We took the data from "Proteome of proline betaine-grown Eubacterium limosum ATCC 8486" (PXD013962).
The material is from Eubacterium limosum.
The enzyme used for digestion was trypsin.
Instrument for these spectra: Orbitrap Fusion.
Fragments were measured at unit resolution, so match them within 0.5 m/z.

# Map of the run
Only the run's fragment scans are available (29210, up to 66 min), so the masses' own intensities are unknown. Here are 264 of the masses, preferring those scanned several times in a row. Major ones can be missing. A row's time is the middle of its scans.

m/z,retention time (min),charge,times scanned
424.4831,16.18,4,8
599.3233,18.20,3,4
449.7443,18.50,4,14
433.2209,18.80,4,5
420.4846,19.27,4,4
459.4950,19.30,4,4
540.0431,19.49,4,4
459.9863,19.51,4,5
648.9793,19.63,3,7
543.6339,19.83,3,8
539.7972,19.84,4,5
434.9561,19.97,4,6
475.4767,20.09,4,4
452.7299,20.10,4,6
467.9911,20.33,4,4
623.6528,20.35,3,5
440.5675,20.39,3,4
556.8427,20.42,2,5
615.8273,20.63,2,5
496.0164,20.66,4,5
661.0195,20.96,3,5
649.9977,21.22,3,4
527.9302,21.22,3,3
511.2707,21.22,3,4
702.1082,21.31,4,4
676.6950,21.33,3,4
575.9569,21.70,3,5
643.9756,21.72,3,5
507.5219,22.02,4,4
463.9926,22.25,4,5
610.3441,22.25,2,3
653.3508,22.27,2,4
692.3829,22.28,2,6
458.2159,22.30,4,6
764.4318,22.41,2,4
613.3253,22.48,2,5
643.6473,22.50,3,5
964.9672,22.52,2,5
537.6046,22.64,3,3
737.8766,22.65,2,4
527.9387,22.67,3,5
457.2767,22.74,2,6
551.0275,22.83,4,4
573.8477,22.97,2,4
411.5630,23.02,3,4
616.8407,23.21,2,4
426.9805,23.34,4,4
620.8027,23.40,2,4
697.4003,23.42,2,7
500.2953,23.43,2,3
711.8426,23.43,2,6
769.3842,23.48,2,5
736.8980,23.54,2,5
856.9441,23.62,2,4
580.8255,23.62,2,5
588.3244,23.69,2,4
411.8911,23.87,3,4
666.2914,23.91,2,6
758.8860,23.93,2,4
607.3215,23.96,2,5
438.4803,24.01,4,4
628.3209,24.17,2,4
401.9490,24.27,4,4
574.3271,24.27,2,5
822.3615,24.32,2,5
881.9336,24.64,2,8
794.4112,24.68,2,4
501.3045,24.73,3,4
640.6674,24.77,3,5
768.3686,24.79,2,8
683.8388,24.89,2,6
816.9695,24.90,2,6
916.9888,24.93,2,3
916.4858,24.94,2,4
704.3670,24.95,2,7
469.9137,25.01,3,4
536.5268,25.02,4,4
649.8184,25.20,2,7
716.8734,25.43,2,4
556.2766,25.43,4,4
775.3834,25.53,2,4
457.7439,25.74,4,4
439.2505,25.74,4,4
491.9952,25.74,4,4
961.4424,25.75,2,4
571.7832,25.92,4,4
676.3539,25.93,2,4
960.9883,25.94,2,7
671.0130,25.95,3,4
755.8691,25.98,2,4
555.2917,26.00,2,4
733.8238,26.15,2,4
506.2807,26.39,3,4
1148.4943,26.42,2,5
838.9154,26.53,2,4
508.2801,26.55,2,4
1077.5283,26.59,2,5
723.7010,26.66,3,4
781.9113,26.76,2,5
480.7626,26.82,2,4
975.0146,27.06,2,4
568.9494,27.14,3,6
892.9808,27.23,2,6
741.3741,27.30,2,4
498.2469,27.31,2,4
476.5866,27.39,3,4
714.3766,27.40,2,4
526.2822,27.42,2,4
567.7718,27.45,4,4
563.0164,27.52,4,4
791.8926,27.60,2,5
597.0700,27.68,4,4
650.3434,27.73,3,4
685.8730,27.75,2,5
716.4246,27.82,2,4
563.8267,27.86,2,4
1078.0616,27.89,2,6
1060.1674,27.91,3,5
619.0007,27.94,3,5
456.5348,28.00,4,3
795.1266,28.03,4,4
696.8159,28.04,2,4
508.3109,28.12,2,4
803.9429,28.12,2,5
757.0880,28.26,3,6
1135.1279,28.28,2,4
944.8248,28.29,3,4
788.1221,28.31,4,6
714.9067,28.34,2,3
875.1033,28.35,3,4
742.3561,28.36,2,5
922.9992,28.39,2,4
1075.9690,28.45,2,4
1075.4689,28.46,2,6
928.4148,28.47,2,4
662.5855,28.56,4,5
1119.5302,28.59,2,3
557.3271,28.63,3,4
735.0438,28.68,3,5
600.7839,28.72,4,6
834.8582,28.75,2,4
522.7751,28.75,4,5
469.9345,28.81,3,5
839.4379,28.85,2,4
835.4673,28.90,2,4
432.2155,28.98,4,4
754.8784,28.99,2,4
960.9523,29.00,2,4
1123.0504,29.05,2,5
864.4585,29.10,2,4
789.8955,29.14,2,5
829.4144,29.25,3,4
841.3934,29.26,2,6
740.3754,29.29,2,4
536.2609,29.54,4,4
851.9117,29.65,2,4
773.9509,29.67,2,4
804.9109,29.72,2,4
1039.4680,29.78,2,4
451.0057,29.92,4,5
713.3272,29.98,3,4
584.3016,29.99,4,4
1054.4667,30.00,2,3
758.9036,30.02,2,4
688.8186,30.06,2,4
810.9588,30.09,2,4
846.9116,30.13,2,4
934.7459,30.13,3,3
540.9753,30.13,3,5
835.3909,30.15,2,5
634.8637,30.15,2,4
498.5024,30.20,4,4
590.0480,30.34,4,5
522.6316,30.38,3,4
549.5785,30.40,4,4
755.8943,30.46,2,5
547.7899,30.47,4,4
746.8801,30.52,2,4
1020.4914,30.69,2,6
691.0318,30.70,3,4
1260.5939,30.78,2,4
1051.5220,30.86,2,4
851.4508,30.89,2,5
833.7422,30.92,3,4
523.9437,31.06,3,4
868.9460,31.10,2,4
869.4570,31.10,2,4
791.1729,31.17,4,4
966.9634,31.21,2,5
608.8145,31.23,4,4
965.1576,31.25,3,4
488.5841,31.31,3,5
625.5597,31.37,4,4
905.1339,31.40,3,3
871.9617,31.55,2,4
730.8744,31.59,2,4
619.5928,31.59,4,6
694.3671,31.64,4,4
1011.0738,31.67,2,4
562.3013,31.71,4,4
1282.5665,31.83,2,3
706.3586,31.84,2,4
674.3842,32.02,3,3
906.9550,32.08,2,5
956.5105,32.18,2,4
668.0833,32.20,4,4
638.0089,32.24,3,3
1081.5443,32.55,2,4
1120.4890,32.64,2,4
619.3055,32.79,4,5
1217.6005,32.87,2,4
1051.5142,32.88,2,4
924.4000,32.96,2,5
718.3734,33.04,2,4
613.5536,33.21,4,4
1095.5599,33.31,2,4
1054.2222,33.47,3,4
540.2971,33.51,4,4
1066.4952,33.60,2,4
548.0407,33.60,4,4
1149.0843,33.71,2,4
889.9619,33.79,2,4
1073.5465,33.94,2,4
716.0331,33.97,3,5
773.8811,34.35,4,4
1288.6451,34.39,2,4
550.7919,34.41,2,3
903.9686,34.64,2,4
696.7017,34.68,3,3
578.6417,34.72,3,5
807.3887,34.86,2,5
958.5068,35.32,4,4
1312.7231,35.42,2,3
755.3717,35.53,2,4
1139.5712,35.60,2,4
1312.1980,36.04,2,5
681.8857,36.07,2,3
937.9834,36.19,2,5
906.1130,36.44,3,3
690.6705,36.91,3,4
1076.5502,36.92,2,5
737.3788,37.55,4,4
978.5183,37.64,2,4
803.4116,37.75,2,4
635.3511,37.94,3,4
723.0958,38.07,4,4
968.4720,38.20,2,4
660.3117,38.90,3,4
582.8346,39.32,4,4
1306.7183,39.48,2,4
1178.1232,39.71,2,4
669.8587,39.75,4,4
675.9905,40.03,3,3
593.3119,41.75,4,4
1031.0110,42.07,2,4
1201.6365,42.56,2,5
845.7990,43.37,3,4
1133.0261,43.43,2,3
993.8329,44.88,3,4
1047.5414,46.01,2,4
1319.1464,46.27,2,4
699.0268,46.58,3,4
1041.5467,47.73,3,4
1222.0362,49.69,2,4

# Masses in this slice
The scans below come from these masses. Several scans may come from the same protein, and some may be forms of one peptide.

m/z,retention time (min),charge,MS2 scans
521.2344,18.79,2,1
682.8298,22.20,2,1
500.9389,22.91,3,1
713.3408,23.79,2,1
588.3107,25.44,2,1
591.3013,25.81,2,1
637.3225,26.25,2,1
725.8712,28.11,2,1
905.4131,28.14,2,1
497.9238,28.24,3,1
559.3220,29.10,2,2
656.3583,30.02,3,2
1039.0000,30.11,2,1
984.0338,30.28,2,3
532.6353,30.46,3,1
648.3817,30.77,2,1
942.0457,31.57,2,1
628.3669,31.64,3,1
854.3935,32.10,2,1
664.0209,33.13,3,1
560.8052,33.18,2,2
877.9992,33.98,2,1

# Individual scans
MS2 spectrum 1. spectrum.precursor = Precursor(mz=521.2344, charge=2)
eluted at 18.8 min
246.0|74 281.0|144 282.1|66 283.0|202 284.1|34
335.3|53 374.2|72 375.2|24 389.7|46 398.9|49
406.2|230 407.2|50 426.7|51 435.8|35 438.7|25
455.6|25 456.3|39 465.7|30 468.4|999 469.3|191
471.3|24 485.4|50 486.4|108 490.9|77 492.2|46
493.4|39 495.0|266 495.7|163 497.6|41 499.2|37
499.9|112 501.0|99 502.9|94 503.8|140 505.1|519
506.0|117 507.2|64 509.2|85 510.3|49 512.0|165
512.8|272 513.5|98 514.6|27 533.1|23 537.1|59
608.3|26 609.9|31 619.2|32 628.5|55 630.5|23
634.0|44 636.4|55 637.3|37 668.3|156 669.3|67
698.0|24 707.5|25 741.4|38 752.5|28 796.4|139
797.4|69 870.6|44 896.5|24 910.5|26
Suggested sequence: MNQYVAC(cam)R (prob. 0.99)
From: Adenosylcobinamide kinase (B2M23_11605, A0AAC9W3J9)
Ion assignments: 246.0: b2; 374.2: b3; 375.2: b3+i; 406.2: y3; 407.2: y3+i; 505.1: y4; 506.0: y4+i; 509.2: a4; 512.0: precursor-H2O²⁺; 619.2: b5-NH3; 636.4: b5; 668.3: y5; 669.3: y5+i; 796.4: y6; 797.4: y6+i; 910.5: y7

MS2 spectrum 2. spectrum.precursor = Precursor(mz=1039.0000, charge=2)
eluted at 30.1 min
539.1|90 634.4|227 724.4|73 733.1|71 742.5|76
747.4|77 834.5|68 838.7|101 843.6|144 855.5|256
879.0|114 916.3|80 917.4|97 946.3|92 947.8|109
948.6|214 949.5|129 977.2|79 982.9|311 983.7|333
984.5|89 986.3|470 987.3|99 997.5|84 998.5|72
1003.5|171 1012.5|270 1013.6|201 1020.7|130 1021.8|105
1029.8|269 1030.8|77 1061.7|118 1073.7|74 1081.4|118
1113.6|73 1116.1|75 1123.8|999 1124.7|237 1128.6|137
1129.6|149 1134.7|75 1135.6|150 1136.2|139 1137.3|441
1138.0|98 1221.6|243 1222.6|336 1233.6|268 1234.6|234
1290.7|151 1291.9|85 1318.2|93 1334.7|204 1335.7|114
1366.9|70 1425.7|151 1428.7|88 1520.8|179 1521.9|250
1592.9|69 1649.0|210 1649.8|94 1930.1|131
Suggested sequence: GQELGAGEIC(cam)INSIDTDGVK with an M+1 precursor (prob. 0.99)
From: Imidazole glycerol phosphate synthase subunit HisF (hisF, A0AAC9QSK2)
Ion assignments: 634.4: y6; 724.4: b8-H2O; 742.5: b8; 747.4: y7; 834.5: y8; 855.5: b9; 946.3: y18²⁺; 948.6: y9; 949.5: y9+i; 997.5: b10-H2O; 1029.8: precursor-H2O²⁺; 1061.7: y10; 1128.6: b11; 1221.6: y11; 1334.7: y12; 1335.7: y12+i; 1425.7: b14-NH3; 1520.8: y14; 1649.0: y16; 1649.8: y16+i; 1930.1: b19

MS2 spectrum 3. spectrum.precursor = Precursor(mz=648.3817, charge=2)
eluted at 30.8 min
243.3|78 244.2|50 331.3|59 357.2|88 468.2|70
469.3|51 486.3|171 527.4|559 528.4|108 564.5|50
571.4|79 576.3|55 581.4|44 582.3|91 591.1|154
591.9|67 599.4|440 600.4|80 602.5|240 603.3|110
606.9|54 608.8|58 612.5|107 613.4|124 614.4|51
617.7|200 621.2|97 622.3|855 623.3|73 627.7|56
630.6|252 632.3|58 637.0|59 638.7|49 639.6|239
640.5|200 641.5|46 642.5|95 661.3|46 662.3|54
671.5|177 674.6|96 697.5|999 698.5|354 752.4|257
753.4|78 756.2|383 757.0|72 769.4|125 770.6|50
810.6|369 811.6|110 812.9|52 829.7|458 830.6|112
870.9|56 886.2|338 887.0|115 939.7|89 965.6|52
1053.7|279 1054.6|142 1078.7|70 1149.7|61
Suggested sequence: IENELGLPVLAK (prob. 0.99)
From: Uroporphyrinogen decarboxylase (URO-D) domain-containing protein (B2M23_01680, A0AAC9QRJ8)
Ion assignments: 243.3: b2; 331.3: y3; 357.2: b3; 468.2: b4-H2O; 486.3: b4; 527.4: y5; 528.4: y5+i; 571.4: a5; 581.4: b5-H2O; 582.3: b5-NH3; 599.4: b5; 600.4: b5+i; 639.6: precursor-H2O²⁺; 640.5: y6; 641.5: y6+i; 697.5: y7; 698.5: y7+i; 752.4: b7-NH3; 753.4: b7-NH3+i; 769.4: b7; 770.6: b7+i; 810.6: y8; 811.6: y8+i; 939.7: y9; 965.6: b9; 1053.7: y10; 1054.6: y10+i; 1078.7: b10; 1149.7: b11

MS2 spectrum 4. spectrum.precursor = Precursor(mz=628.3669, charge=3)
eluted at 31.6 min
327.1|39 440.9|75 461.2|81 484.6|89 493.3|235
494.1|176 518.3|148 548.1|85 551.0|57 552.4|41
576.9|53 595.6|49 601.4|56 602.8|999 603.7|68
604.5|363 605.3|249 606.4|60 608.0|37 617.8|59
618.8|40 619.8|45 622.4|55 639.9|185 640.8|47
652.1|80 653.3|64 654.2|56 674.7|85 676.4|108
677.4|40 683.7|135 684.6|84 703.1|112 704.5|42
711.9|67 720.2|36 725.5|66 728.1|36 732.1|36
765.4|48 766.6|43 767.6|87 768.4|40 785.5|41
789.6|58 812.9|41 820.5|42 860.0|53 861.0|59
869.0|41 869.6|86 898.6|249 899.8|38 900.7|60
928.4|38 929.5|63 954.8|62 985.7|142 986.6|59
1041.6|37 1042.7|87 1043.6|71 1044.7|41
Suggested sequence: KLSEILTIPVIASGGAGEK (prob. 0.99)
From: Imidazole glycerol phosphate synthase subunit HisF (hisF, A0AAC9QSK2)
Ion assignments: 461.2: y5; 493.3: y11²⁺; 518.3: y6; 548.1: b10²⁺; 604.5: b11²⁺; 605.3: y7; 606.4: y7+i; 639.9: b12²⁺; 674.7: b13-H2O²⁺; 676.4: y8; 677.4: y8+i; 683.7: b13²⁺; 703.1: b14-H2O²⁺; 785.5: b7; 789.6: y9; 898.6: b8; 899.8: b8+i; 985.7: y11; 986.6: y11+i

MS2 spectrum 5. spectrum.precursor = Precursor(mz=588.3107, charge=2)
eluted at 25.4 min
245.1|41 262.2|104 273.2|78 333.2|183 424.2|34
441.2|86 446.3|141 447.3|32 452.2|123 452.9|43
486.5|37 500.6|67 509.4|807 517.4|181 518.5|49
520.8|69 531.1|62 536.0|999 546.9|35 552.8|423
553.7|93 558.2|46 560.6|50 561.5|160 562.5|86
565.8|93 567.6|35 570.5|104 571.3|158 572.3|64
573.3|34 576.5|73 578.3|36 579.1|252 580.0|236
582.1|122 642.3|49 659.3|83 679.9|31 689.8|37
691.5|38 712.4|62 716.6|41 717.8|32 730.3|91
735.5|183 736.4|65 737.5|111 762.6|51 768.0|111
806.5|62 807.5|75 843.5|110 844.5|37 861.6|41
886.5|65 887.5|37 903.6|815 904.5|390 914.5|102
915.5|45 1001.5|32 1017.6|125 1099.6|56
Suggested sequence: SANPAFAAIASR (prob. 0.99)
From: Prephenate dehydratase (pheA, A0ABT5UUP5)
Ion assignments: 262.2: y2; 273.2: b3; 333.2: y3; 424.2: b5-NH3; 441.2: b5; 446.3: y4; 447.3: y4+i; 452.2: y9²⁺; 509.4: y10²⁺; 517.4: y5; 518.5: y5+i; 536.0: y11-H2O²⁺; 570.5: y6-H2O or b6-H2O; 571.3: b6-NH3; 572.3: b6-NH3+i; 642.3: b7-NH3; 659.3: b7; 712.4: b8-H2O; 730.3: b8; 735.5: y7; 736.4: y7+i; 806.5: y8; 843.5: b9; 844.5: b9+i; 903.6: y9; 904.5: y9+i; 914.5: b10; 915.5: b10+i; 1001.5: b11; 1017.6: y10

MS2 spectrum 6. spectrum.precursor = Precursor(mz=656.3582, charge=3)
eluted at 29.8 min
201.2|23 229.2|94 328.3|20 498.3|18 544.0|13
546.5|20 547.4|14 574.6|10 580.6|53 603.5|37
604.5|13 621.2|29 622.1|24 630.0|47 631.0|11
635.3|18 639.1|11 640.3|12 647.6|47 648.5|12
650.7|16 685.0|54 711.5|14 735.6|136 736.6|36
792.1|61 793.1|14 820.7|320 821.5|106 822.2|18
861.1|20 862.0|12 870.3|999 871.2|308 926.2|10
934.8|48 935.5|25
Suggested sequence: VEVGLTYIYGIGRPTSNK (prob. 0.90)
From: Small ribosomal subunit protein uS13 (rpsM, A0A0U3EDD8)
Ion assignments: 201.2: a2; 229.2: b2; 328.3: b3; 580.6: y16³⁺; 603.5: y11²⁺; 685.0: y12²⁺; 735.6: y13²⁺; 792.1: y14²⁺; 820.7: y15²⁺; 870.3: y16²⁺; 934.8: y17²⁺

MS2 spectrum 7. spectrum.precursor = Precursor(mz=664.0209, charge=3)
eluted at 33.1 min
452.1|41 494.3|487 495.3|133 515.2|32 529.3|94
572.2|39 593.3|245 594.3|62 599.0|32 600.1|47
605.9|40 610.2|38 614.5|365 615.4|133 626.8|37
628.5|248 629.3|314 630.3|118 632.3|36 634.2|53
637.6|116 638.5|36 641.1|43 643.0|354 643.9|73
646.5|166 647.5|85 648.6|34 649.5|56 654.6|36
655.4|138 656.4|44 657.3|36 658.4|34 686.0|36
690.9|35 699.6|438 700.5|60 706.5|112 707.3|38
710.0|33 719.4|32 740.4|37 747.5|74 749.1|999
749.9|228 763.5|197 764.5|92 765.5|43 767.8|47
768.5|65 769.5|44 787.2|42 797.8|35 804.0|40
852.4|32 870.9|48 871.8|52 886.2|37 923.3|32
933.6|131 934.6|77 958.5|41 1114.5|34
Suggested sequence: HLFMVSNEVGLGLVPSYK (prob. 0.99)
From: Adenosylcobinamide kinase (B2M23_11605, A0AAC9W3J9)
Ion assignments: 494.3: y4; 495.3: y4+i; 529.3: b4 or b9²⁺; 593.3: y5; 594.3: y5+i; 614.5: b11²⁺; 628.5: b5; 643.0: b12²⁺; 699.6: b13²⁺; 706.5: y6; 707.3: y6+i; 749.1: b14²⁺; 763.5: y7; 764.5: y7+i; 933.6: y9; 934.6: y9+i; 958.5: b8; 1114.5: b10

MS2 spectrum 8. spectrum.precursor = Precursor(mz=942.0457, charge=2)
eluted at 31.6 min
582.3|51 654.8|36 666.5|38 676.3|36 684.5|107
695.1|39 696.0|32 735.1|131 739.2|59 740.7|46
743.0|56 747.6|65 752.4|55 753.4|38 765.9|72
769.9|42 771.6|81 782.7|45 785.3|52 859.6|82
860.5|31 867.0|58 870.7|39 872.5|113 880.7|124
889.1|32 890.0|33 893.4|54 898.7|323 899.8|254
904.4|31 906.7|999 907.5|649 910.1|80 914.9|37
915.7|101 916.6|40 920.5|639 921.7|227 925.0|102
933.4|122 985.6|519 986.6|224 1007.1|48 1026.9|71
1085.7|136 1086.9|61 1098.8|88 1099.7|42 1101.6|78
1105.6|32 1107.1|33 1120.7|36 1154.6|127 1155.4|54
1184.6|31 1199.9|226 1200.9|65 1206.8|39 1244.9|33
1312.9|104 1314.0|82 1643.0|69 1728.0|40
Same neutral mass as scan 4, at another charge and at about the same time. Recurring here: scan 4's b8, y8 and y11.
Suggested sequence: KLSEILTIPVIASGGAGEK (prob. 0.90)
From: Imidazole glycerol phosphate synthase subunit HisF (hisF, A0AAC9QSK2)
Ion assignments: 666.5: b6-H2O; 676.3: y8; 684.5: b6; 771.6: y9-H2O; 880.7: b8-H2O; 898.7: b8; 933.4: precursor-H2O²⁺; 985.6: y11; 986.6: y11+i; 1098.8: y12; 1099.7: y12+i; 1199.9: y13; 1200.9: y13+i; 1312.9: y14; 1314.0: y14+i

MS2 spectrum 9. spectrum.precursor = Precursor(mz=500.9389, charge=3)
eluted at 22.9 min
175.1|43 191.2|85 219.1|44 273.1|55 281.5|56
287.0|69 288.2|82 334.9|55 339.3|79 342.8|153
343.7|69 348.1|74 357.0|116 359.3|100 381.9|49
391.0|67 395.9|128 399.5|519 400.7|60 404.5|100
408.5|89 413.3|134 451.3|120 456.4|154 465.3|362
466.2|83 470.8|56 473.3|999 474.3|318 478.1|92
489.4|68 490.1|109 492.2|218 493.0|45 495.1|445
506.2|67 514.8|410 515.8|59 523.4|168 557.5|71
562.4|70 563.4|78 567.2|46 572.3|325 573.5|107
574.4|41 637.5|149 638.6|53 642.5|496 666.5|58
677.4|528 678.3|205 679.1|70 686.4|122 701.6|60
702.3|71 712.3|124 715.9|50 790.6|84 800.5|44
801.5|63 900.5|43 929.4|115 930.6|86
Suggested sequence: VKDLTENEVNALR (prob. 0.99)
From: Small ribosomal subunit protein uS13 (rpsM, A0A0U3EDD8)
Ion assignments: 175.1: y1; 288.2: y2; 359.3: y3; 400.7: b7²⁺; 408.5: y7²⁺; 456.4: b4 or b8-H2O²⁺; 465.3: b8²⁺; 473.3: y4; 474.3: y4+i; 495.1: precursor-H2O³⁺; 514.8: b9²⁺; 523.4: y9²⁺; 572.3: y5; 573.5: y5+i; 637.5: y11²⁺; 686.4: b6; 800.5: b7; 929.4: b8; 930.6: b8+i

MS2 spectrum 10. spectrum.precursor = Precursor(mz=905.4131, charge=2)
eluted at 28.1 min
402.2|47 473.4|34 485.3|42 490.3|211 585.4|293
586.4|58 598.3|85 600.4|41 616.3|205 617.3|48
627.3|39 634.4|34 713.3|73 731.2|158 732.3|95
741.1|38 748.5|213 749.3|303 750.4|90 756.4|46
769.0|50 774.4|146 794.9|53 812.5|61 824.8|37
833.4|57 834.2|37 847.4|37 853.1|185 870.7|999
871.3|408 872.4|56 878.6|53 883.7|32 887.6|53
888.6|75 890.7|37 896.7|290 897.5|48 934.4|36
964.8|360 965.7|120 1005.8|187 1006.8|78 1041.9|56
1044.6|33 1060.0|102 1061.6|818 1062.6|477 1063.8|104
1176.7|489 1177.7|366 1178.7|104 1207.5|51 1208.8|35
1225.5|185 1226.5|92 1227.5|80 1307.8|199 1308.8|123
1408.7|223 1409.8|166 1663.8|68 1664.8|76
Suggested sequence: GSEGATMDPSEYPELVK (prob. 0.99)
From: Uroporphyrinogen decarboxylase (URO-D) domain-containing protein (B2M23_01680, A0AAC9QRJ8)
Ion assignments: 402.2: b5; 485.3: b6-H2O; 585.4: y5; 586.4: y5+i; 616.3: b7-H2O; 634.4: b7; 748.5: y6; 749.3: b8; 750.4: b8+i; 769.0: y14²⁺; 833.4: y15²⁺; 896.7: precursor-H2O²⁺; 964.8: y8; 965.7: y8+i; 1061.6: y9; 1062.6: y9+i; 1176.7: y10; 1177.7: y10+i; 1207.5: b12-H2O; 1225.5: b12; 1226.5: b12+i; 1307.8: y11; 1308.8: y11+i; 1408.7: y12; 1409.8: y12+i; 1663.8: b16; 1664.8: b16+i

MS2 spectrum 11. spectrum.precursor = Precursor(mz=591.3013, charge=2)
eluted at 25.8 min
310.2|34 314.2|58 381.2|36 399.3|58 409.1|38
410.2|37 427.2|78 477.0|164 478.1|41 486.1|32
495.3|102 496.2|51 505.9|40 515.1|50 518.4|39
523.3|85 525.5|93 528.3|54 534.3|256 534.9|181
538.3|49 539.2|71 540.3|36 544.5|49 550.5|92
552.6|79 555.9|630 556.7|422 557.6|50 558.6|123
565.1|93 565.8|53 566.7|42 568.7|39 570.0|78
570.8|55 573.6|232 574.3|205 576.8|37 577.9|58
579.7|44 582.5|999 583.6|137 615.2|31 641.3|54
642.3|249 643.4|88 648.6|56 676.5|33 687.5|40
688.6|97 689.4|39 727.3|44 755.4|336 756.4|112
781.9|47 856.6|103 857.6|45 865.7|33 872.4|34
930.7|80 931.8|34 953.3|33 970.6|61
Suggested sequence: NPNTLFNAYK (prob. 0.99)
From: Uroporphyrinogen decarboxylase (URO-D) domain-containing protein (B2M23_01680, A0AAC9QRJ8)
Ion assignments: 310.2: y2; 381.2: y3; 399.3: a4; 427.2: b4; 477.0: y8-H2O²⁺; 495.3: y4; 523.3: b5-NH3; 525.5: y9-H2O²⁺; 534.3: y9²⁺; 582.5: precursor-H2O²⁺; 642.3: y5; 643.4: y5+i; 687.5: b6; 755.4: y6; 756.4: y6+i; 856.6: y7; 857.6: y7+i; 872.4: b8; 970.6: y8

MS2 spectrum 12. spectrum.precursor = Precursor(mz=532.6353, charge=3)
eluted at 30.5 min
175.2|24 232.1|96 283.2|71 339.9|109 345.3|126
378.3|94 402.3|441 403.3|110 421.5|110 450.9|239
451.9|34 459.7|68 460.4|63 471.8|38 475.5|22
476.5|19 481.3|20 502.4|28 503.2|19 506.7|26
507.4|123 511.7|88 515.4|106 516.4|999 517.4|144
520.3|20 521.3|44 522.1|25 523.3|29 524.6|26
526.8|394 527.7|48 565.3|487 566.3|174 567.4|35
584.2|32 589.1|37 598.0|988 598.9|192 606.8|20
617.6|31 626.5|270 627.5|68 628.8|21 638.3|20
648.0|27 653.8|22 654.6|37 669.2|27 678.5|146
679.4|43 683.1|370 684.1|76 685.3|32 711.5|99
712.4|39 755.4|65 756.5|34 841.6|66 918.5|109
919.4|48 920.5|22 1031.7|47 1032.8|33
Suggested sequence: RVEVGLTYIYGIGR (prob. 0.99)
From: Small ribosomal subunit protein uS13 (rpsM, A0A0U3EDD8)
Ion assignments: 175.2: y1; 232.1: y2; 283.2: y5²⁺; 339.9: y6²⁺; 345.3: y3; 378.3: b7²⁺; 402.3: y4; 403.3: y4+i; 421.5: y7²⁺; 450.9: b8-H2O²⁺; 471.8: y8²⁺; 507.4: b9-H2O²⁺; 516.4: b9²⁺; 526.8: precursor-H2O³⁺; 565.3: y5; 566.3: y5+i; 598.0: b10²⁺; 626.5: b11²⁺ or a6; 678.5: y6; 679.4: y6+i; 683.1: b12²⁺; 711.5: b13²⁺ or y13-H2O²⁺; 755.4: b7; 756.5: b7+i; 841.6: y7; 918.5: b8; 919.4: b8+i; 1031.7: b9; 1032.8: b9+i

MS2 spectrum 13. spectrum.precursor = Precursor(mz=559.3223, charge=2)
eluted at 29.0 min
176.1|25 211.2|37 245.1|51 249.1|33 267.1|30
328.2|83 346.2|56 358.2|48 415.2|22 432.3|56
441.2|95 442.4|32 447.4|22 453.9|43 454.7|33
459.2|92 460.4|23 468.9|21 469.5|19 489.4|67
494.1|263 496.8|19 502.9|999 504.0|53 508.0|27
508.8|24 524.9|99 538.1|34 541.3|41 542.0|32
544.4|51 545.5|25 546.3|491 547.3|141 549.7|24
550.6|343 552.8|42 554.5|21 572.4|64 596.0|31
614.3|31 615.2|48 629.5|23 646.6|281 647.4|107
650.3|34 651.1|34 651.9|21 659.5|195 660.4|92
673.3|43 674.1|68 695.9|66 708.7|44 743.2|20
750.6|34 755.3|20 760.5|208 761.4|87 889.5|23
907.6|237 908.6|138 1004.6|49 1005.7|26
Suggested sequence: IPFTIGGGISR (prob. 0.99)
From: Imidazole glycerol phosphate synthase subunit HisF (hisF, A0AAC9QSK2)
Ion assignments: 211.2: b2; 432.3: y4; 441.2: b4-H2O; 442.4: b4-H2O+i; 459.2: b4; 460.4: b4+i; 489.4: y5; 494.1: y10-H2O²⁺; 502.9: y10²⁺; 544.4: a5; 546.3: y6; 547.3: y6+i; 550.6: precursor-H2O²⁺; 572.4: b5; 629.5: b6; 659.5: y7; 660.4: y7+i; 760.5: y8; 761.4: y8+i; 889.5: y9-H2O; 907.6: y9; 908.6: y9+i; 1004.6: y10; 1005.7: y10+i

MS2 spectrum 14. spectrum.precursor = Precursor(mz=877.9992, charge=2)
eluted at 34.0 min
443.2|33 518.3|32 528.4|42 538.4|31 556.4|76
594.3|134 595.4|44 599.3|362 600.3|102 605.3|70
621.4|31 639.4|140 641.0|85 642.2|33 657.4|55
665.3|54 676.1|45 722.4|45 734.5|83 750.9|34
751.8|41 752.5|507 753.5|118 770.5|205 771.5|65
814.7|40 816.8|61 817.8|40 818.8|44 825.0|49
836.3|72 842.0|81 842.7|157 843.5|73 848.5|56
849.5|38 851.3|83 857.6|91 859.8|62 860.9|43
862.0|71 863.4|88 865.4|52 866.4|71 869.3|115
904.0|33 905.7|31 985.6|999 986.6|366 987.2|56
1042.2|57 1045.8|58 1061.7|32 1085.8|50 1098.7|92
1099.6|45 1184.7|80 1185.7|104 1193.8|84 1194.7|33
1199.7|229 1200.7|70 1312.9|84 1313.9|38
Against scan 8, the neutral mass is about 128.09 Da lighter. The peaks in common include scan 8's y11, y12, y13 and y14. Shifted by that mass: scan 8's b6 to 556.4 (b5 here), b8 to 770.5 (b7 here).
Suggested sequence: LSEILTIPVIASGGAGEK (prob. 0.90)
From: Imidazole glycerol phosphate synthase subunit HisF (hisF, A0AAC9QSK2)
Ion assignments: 518.3: y6; 528.4: a5; 538.4: b5-H2O; 556.4: b5; 605.3: y7; 639.4: b6-H2O; 657.4: b6; 752.5: b7-H2O; 753.5: b7-H2O+i; 770.5: b7; 869.3: precursor-H2O²⁺; 985.6: y11; 986.6: y11+i; 1061.7: b10-H2O; 1098.7: y12; 1099.6: y12+i; 1199.7: y13; 1200.7: y13+i; 1312.9: y14; 1313.9: y14+i

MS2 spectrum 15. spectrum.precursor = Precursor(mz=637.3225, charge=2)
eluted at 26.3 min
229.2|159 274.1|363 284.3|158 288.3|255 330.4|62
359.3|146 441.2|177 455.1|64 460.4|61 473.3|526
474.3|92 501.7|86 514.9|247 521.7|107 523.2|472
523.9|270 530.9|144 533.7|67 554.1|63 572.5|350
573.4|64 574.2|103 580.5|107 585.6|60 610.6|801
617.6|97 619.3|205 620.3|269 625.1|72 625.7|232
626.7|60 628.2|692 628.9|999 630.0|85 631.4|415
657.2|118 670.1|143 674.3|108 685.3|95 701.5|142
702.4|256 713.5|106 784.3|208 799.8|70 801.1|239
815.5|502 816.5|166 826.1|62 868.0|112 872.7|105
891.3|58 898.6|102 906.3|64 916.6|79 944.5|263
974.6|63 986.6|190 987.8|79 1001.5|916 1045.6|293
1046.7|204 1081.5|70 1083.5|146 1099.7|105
Compared with scan 9, the neutral mass is about 227.16 Da lighter. Recurring here: that scan's y2, y3, y4, y5 and y9²⁺. Moved by the same mass: that scan's b8 to 702.4 (b6 here).
Suggested sequence: DLTENEVNALR (prob. 0.99)
From: Small ribosomal subunit protein uS13 (rpsM, A0A0U3EDD8)
Ion assignments: 229.2: b2; 288.3: y2; 330.4: b3; 359.3: y3; 441.2: b4-H2O; 473.3: y4; 474.3: y4+i; 523.2: y9²⁺; 572.5: y5; 628.2: precursor-H2O²⁺; 674.3: a6; 685.3: b6-NH3; 701.5: y6; 702.4: b6; 784.3: b7-NH3; 815.5: y7; 816.5: y7+i; 944.5: y8; 986.6: b9; 987.8: b9+i; 1045.6: y9; 1046.7: y9+i; 1081.5: b10-H2O; 1099.7: b10

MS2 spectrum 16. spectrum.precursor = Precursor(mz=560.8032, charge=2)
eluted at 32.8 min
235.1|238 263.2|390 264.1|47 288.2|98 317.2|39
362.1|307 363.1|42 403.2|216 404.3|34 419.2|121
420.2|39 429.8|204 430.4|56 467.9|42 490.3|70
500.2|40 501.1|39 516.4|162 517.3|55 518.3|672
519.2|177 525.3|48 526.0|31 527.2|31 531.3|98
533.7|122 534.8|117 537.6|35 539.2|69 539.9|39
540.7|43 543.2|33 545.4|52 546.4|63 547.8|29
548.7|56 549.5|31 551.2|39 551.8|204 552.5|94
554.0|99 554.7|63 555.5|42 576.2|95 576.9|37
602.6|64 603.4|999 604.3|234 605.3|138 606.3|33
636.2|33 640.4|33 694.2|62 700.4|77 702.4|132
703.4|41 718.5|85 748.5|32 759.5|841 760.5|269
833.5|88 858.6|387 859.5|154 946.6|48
Suggested sequence: DFVGVSLDLR (prob. 0.99)
From: Uroporphyrinogen decarboxylase (URO-D) domain-containing protein (B2M23_01680, A0AAC9QRJ8)
Ion assignments: 235.1: a2; 263.2: b2; 288.2: y2; 362.1: b3; 363.1: b3+i; 403.2: y3; 404.3: y3+i; 419.2: b4; 420.2: b4+i; 429.8: y8²⁺; 490.3: a5; 516.4: y4; 517.3: y4+i; 518.3: b5; 519.2: b5+i; 551.8: precursor-H2O²⁺; 603.4: y5; 604.3: y5+i; 700.4: b7-H2O; 702.4: y6; 703.4: y6+i; 718.5: b7; 759.5: y7; 760.5: y7+i; 833.5: b8; 858.6: y8; 859.5: y8+i; 946.6: b9

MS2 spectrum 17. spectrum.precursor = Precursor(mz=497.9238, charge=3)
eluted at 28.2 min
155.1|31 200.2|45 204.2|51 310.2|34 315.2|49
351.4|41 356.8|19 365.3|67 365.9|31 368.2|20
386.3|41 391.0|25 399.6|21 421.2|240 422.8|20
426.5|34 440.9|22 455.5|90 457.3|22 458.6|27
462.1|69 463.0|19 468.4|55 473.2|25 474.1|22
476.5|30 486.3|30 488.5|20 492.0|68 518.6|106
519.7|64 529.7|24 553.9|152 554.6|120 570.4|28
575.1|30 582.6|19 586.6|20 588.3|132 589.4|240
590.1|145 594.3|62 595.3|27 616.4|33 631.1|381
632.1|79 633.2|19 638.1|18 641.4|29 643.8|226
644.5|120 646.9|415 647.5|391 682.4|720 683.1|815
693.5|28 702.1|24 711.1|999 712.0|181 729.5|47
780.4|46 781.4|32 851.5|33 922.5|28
Suggested sequence: AGADAALAASVFHYK (prob. 0.99)
From: Imidazole glycerol phosphate synthase subunit HisF (hisF, A0AAC9QSK2)
Ion assignments: 200.2: b3; 310.2: y2; 315.2: b4; 386.3: b5; 455.5: y13³⁺; 457.3: b6; 518.6: y9²⁺; 553.9: y10²⁺; 570.4: b7; 589.4: y11²⁺; 594.3: y4; 595.3: y4+i; 641.4: b8; 646.9: y12²⁺; 682.4: y13²⁺; 693.5: y5; 711.1: y14²⁺; 780.4: y6; 851.5: y7; 922.5: y8

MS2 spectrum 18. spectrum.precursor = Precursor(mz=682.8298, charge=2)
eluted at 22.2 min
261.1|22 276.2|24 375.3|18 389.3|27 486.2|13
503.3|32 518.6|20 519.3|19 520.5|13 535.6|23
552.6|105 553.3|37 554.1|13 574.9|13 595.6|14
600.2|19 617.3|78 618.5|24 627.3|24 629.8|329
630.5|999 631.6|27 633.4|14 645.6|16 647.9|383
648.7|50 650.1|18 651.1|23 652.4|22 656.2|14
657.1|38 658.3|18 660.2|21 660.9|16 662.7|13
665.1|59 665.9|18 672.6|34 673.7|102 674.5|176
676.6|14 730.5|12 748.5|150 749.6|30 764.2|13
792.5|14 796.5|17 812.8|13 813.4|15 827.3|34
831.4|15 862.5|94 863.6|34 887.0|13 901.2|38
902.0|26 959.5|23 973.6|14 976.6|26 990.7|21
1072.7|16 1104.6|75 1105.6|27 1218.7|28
Suggested sequence: MENQNPVYLEK (prob. 0.99)
From: Uroporphyrinogen decarboxylase (URO-D) domain-containing protein (B2M23_01680, A0AAC9QRJ8)
Ion assignments: 261.1: b2; 276.2: y2; 389.3: y3; 503.3: b4; 552.6: y9²⁺ or y4; 617.3: b5; 618.5: b5+i; 673.7: precursor-H2O²⁺; 748.5: y6; 749.6: y6+i; 813.4: b7; 862.5: y7; 863.6: y7+i; 959.5: b8-NH3; 976.6: b8; 990.7: y8; 1104.6: y9; 1105.6: y9+i; 1218.7: b10

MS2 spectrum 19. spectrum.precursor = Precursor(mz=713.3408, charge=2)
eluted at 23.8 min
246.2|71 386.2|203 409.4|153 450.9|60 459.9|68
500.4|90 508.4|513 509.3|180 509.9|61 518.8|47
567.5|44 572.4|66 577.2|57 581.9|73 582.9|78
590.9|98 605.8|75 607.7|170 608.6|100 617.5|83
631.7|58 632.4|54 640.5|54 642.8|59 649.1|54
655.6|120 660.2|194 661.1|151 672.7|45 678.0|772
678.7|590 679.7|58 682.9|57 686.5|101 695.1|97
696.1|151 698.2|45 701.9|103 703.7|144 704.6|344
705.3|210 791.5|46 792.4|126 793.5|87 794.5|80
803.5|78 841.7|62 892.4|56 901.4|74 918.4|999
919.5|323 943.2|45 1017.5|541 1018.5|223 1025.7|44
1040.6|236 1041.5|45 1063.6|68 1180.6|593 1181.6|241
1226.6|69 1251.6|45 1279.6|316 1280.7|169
Suggested sequence: RNDSGSWDVYVK (prob. 0.99)
From: Imidazole glycerol phosphate synthase subunit HisF (hisF, A0AAC9QSK2)
Ion assignments: 246.2: y2; 386.2: b3; 409.4: y3; 508.4: y4; 509.3: y4+i; 590.9: b10²⁺; 704.6: precursor-H2O²⁺; 791.5: y6-H2O; 792.4: y6-NH3; 803.5: b7; 901.4: b8-NH3; 918.4: b8; 919.5: b8+i; 1017.5: b9; 1018.5: b9+i; 1040.6: y9; 1041.5: y9+i; 1180.6: b10; 1181.6: b10+i; 1279.6: b11; 1280.7: b11+i

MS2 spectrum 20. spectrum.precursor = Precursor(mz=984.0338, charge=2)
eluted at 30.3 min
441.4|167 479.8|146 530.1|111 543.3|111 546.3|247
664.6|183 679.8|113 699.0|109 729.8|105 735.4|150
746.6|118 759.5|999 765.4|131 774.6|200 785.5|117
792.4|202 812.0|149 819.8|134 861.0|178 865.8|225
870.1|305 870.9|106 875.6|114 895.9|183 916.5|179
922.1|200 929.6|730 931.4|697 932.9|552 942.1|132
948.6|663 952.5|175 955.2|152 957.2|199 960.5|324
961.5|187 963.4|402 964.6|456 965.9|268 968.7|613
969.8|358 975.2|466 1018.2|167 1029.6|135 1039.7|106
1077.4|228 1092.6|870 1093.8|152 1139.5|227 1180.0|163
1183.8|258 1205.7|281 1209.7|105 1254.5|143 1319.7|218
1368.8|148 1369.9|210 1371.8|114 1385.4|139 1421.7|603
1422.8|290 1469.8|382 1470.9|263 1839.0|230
Suggested sequence: VEVGLTYIYGIGRPTSNK (prob. 0.99)
From: Small ribosomal subunit protein uS13 (rpsM, A0A0U3EDD8)
Ion assignments: 546.3: y5; 735.4: y13²⁺; 759.5: y7; 861.0: y16-H2O²⁺; 870.1: y16²⁺; 875.6: b8; 929.6: y9; 975.2: precursor-H2O²⁺; 1092.6: y10; 1205.7: y11; 1368.8: y12; 1421.7: b13; 1422.8: b13+i; 1469.8: y13; 1470.9: y13+i

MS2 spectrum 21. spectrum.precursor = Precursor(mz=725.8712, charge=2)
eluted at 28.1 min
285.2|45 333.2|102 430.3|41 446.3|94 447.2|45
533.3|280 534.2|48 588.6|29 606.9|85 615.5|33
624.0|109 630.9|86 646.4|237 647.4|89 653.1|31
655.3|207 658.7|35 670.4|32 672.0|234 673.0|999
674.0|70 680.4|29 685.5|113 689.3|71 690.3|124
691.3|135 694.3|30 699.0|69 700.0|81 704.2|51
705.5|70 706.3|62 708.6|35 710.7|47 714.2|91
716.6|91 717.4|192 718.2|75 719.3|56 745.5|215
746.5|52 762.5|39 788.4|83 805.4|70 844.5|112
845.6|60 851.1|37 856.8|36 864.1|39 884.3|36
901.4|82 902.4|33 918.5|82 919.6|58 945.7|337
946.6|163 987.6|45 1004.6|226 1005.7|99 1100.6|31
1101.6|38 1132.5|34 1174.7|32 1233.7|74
Suggested sequence: FGNQC(cam)VVLSIDAK (prob. 0.99)
From: Imidazole glycerol phosphate synthase subunit HisF (hisF, A0AAC9QSK2)
Ion assignments: 333.2: y3; 430.3: b4-NH3; 446.3: y4; 447.2: b4; 533.3: y5; 534.2: y5+i; 624.0: y11²⁺; 646.4: y6; 647.4: y6+i; 689.3: b6-NH3; 706.3: b6; 745.5: y7; 746.5: y7+i; 788.4: b7-NH3; 805.4: b7; 844.5: y8; 845.6: y8+i; 901.4: b8-NH3; 902.4: b8-NH3+i; 918.5: b8; 919.6: b8+i; 1004.6: y9; 1005.7: y9+i; 1100.6: b10-H2O; 1101.6: b10-NH3; 1233.7: b11

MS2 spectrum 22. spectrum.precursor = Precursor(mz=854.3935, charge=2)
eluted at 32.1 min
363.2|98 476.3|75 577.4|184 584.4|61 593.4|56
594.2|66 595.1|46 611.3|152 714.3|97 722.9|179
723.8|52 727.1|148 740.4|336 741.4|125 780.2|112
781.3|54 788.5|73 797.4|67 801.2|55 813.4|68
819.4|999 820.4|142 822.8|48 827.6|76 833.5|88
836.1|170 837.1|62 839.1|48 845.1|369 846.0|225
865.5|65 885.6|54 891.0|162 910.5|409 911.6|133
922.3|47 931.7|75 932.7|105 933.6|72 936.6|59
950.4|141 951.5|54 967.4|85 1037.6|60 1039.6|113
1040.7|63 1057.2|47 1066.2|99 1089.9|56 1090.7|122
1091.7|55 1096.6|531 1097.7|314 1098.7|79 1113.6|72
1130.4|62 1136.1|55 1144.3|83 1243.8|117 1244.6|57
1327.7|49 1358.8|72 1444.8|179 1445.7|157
Suggested sequence: MMSNFGEGIYTLTDK with an M+1 precursor (prob. 0.99)
From: Uroporphyrinogen decarboxylase (URO-D) domain-containing protein (B2M23_01680, A0AAC9QRJ8)
Ion assignments: 363.2: y3; 476.3: y4; 577.4: y5; 593.4: b5-H2O; 594.2: b5-NH3; 611.3: b5; 722.9: y13²⁺; 740.4: y6; 741.4: y6+i; 780.2: b7-NH3; 781.3: b7-NH3+i; 788.5: y14²⁺; 797.4: b7; 845.1: precursor-H2O²⁺; 910.5: y8; 911.6: y8+i; 950.4: b9-NH3; 951.5: b9-NH3+i; 967.4: b9; 1039.6: y9; 1040.7: y9+i; 1096.6: y10; 1097.7: y10+i; 1113.6: b10-NH3; 1130.4: b10; 1243.8: y11; 1244.6: y11+i; 1327.7: b12-NH3; 1444.8: y13; 1445.7: b13

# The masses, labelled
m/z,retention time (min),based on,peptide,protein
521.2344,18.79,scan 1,MNQYVAC(cam)R,Adenosylcobinamide kinase (A0AAC9W3J9)
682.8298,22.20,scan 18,MENQNPVYLEK,Uroporphyrinogen decarboxylase (URO-D) domain-containing protein (A0AAC9QRJ8)
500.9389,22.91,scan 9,VKDLTENEVNALR,rpsM
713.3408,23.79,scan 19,RNDSGSWDVYVK,hisF
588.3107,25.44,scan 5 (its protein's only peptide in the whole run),SANPAFAAIASR,pheA (rests on one peptide)
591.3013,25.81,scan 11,NPNTLFNAYK,Uroporphyrinogen decarboxylase (URO-D) domain-containing protein (A0AAC9QRJ8)
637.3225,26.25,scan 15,DLTENEVNALR,rpsM
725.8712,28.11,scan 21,FGNQC(cam)VVLSIDAK,hisF
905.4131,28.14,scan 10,GSEGATMDPSEYPELVK,Uroporphyrinogen decarboxylase (URO-D) domain-containing protein (A0AAC9QRJ8)
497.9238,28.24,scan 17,AGADAALAASVFHYK,hisF
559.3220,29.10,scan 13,IPFTIGGGISR,hisF
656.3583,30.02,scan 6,VEVGLTYIYGIGRPTSNK,rpsM
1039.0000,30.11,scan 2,GQELGAGEIC(cam)INSIDTDGVK with an M+1 precursor,hisF
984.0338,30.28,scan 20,VEVGLTYIYGIGRPTSNK,rpsM
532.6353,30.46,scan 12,RVEVGLTYIYGIGR,rpsM
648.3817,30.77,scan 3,IENELGLPVLAK,Uroporphyrinogen decarboxylase (URO-D) domain-containing protein (A0AAC9QRJ8)
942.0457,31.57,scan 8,KLSEILTIPVIASGGAGEK,hisF
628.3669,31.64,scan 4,KLSEILTIPVIASGGAGEK,hisF
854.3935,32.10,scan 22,MMSNFGEGIYTLTDK with an M+1 precursor,Uroporphyrinogen decarboxylase (URO-D) domain-containing protein (A0AAC9QRJ8)
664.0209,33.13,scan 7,HLFMVSNEVGLGLVPSYK,Adenosylcobinamide kinase (A0AAC9W3J9)
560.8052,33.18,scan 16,DFVGVSLDLR,Uroporphyrinogen decarboxylase (URO-D) domain-containing protein (A0AAC9QRJ8)
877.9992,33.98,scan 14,LSEILTIPVIASGGAGEK,hisF

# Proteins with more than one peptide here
- Scans 1 and 7: 2 peptides of Adenosylcobinamide kinase (B2M23_11605, A0AAC9W3J9). These scans cover residues 132-149 and 161-168 of its 184 residues.
- Scans 2, 4, 8, 13, 14, 17, 19 and 21: 7 peptides of Imidazole glycerol phosphate synthase subunit HisF (hisF, A0AAC9QSK2). These scans cover residues 75-85, 120-144, 161-180, 190-208 and 217-231 of its 251 residues.
- Scans 3, 10, 11, 16, 18 and 22: 6 peptides of Uroporphyrinogen decarboxylase (URO-D) domain-containing protein (B2M23_01680, A0AAC9QRJ8). These scans cover residues 1-11, 52-61, 83-97, 103-119, 169-180 and 196-205 of its 388 residues.
- Scans 6, 9, 12, 15 and 20: 4 peptides of Small ribosomal subunit protein uS13 (rpsM, A0A0U3EDD8). These scans cover residues 14-32 and 45-57 of its 122 residues.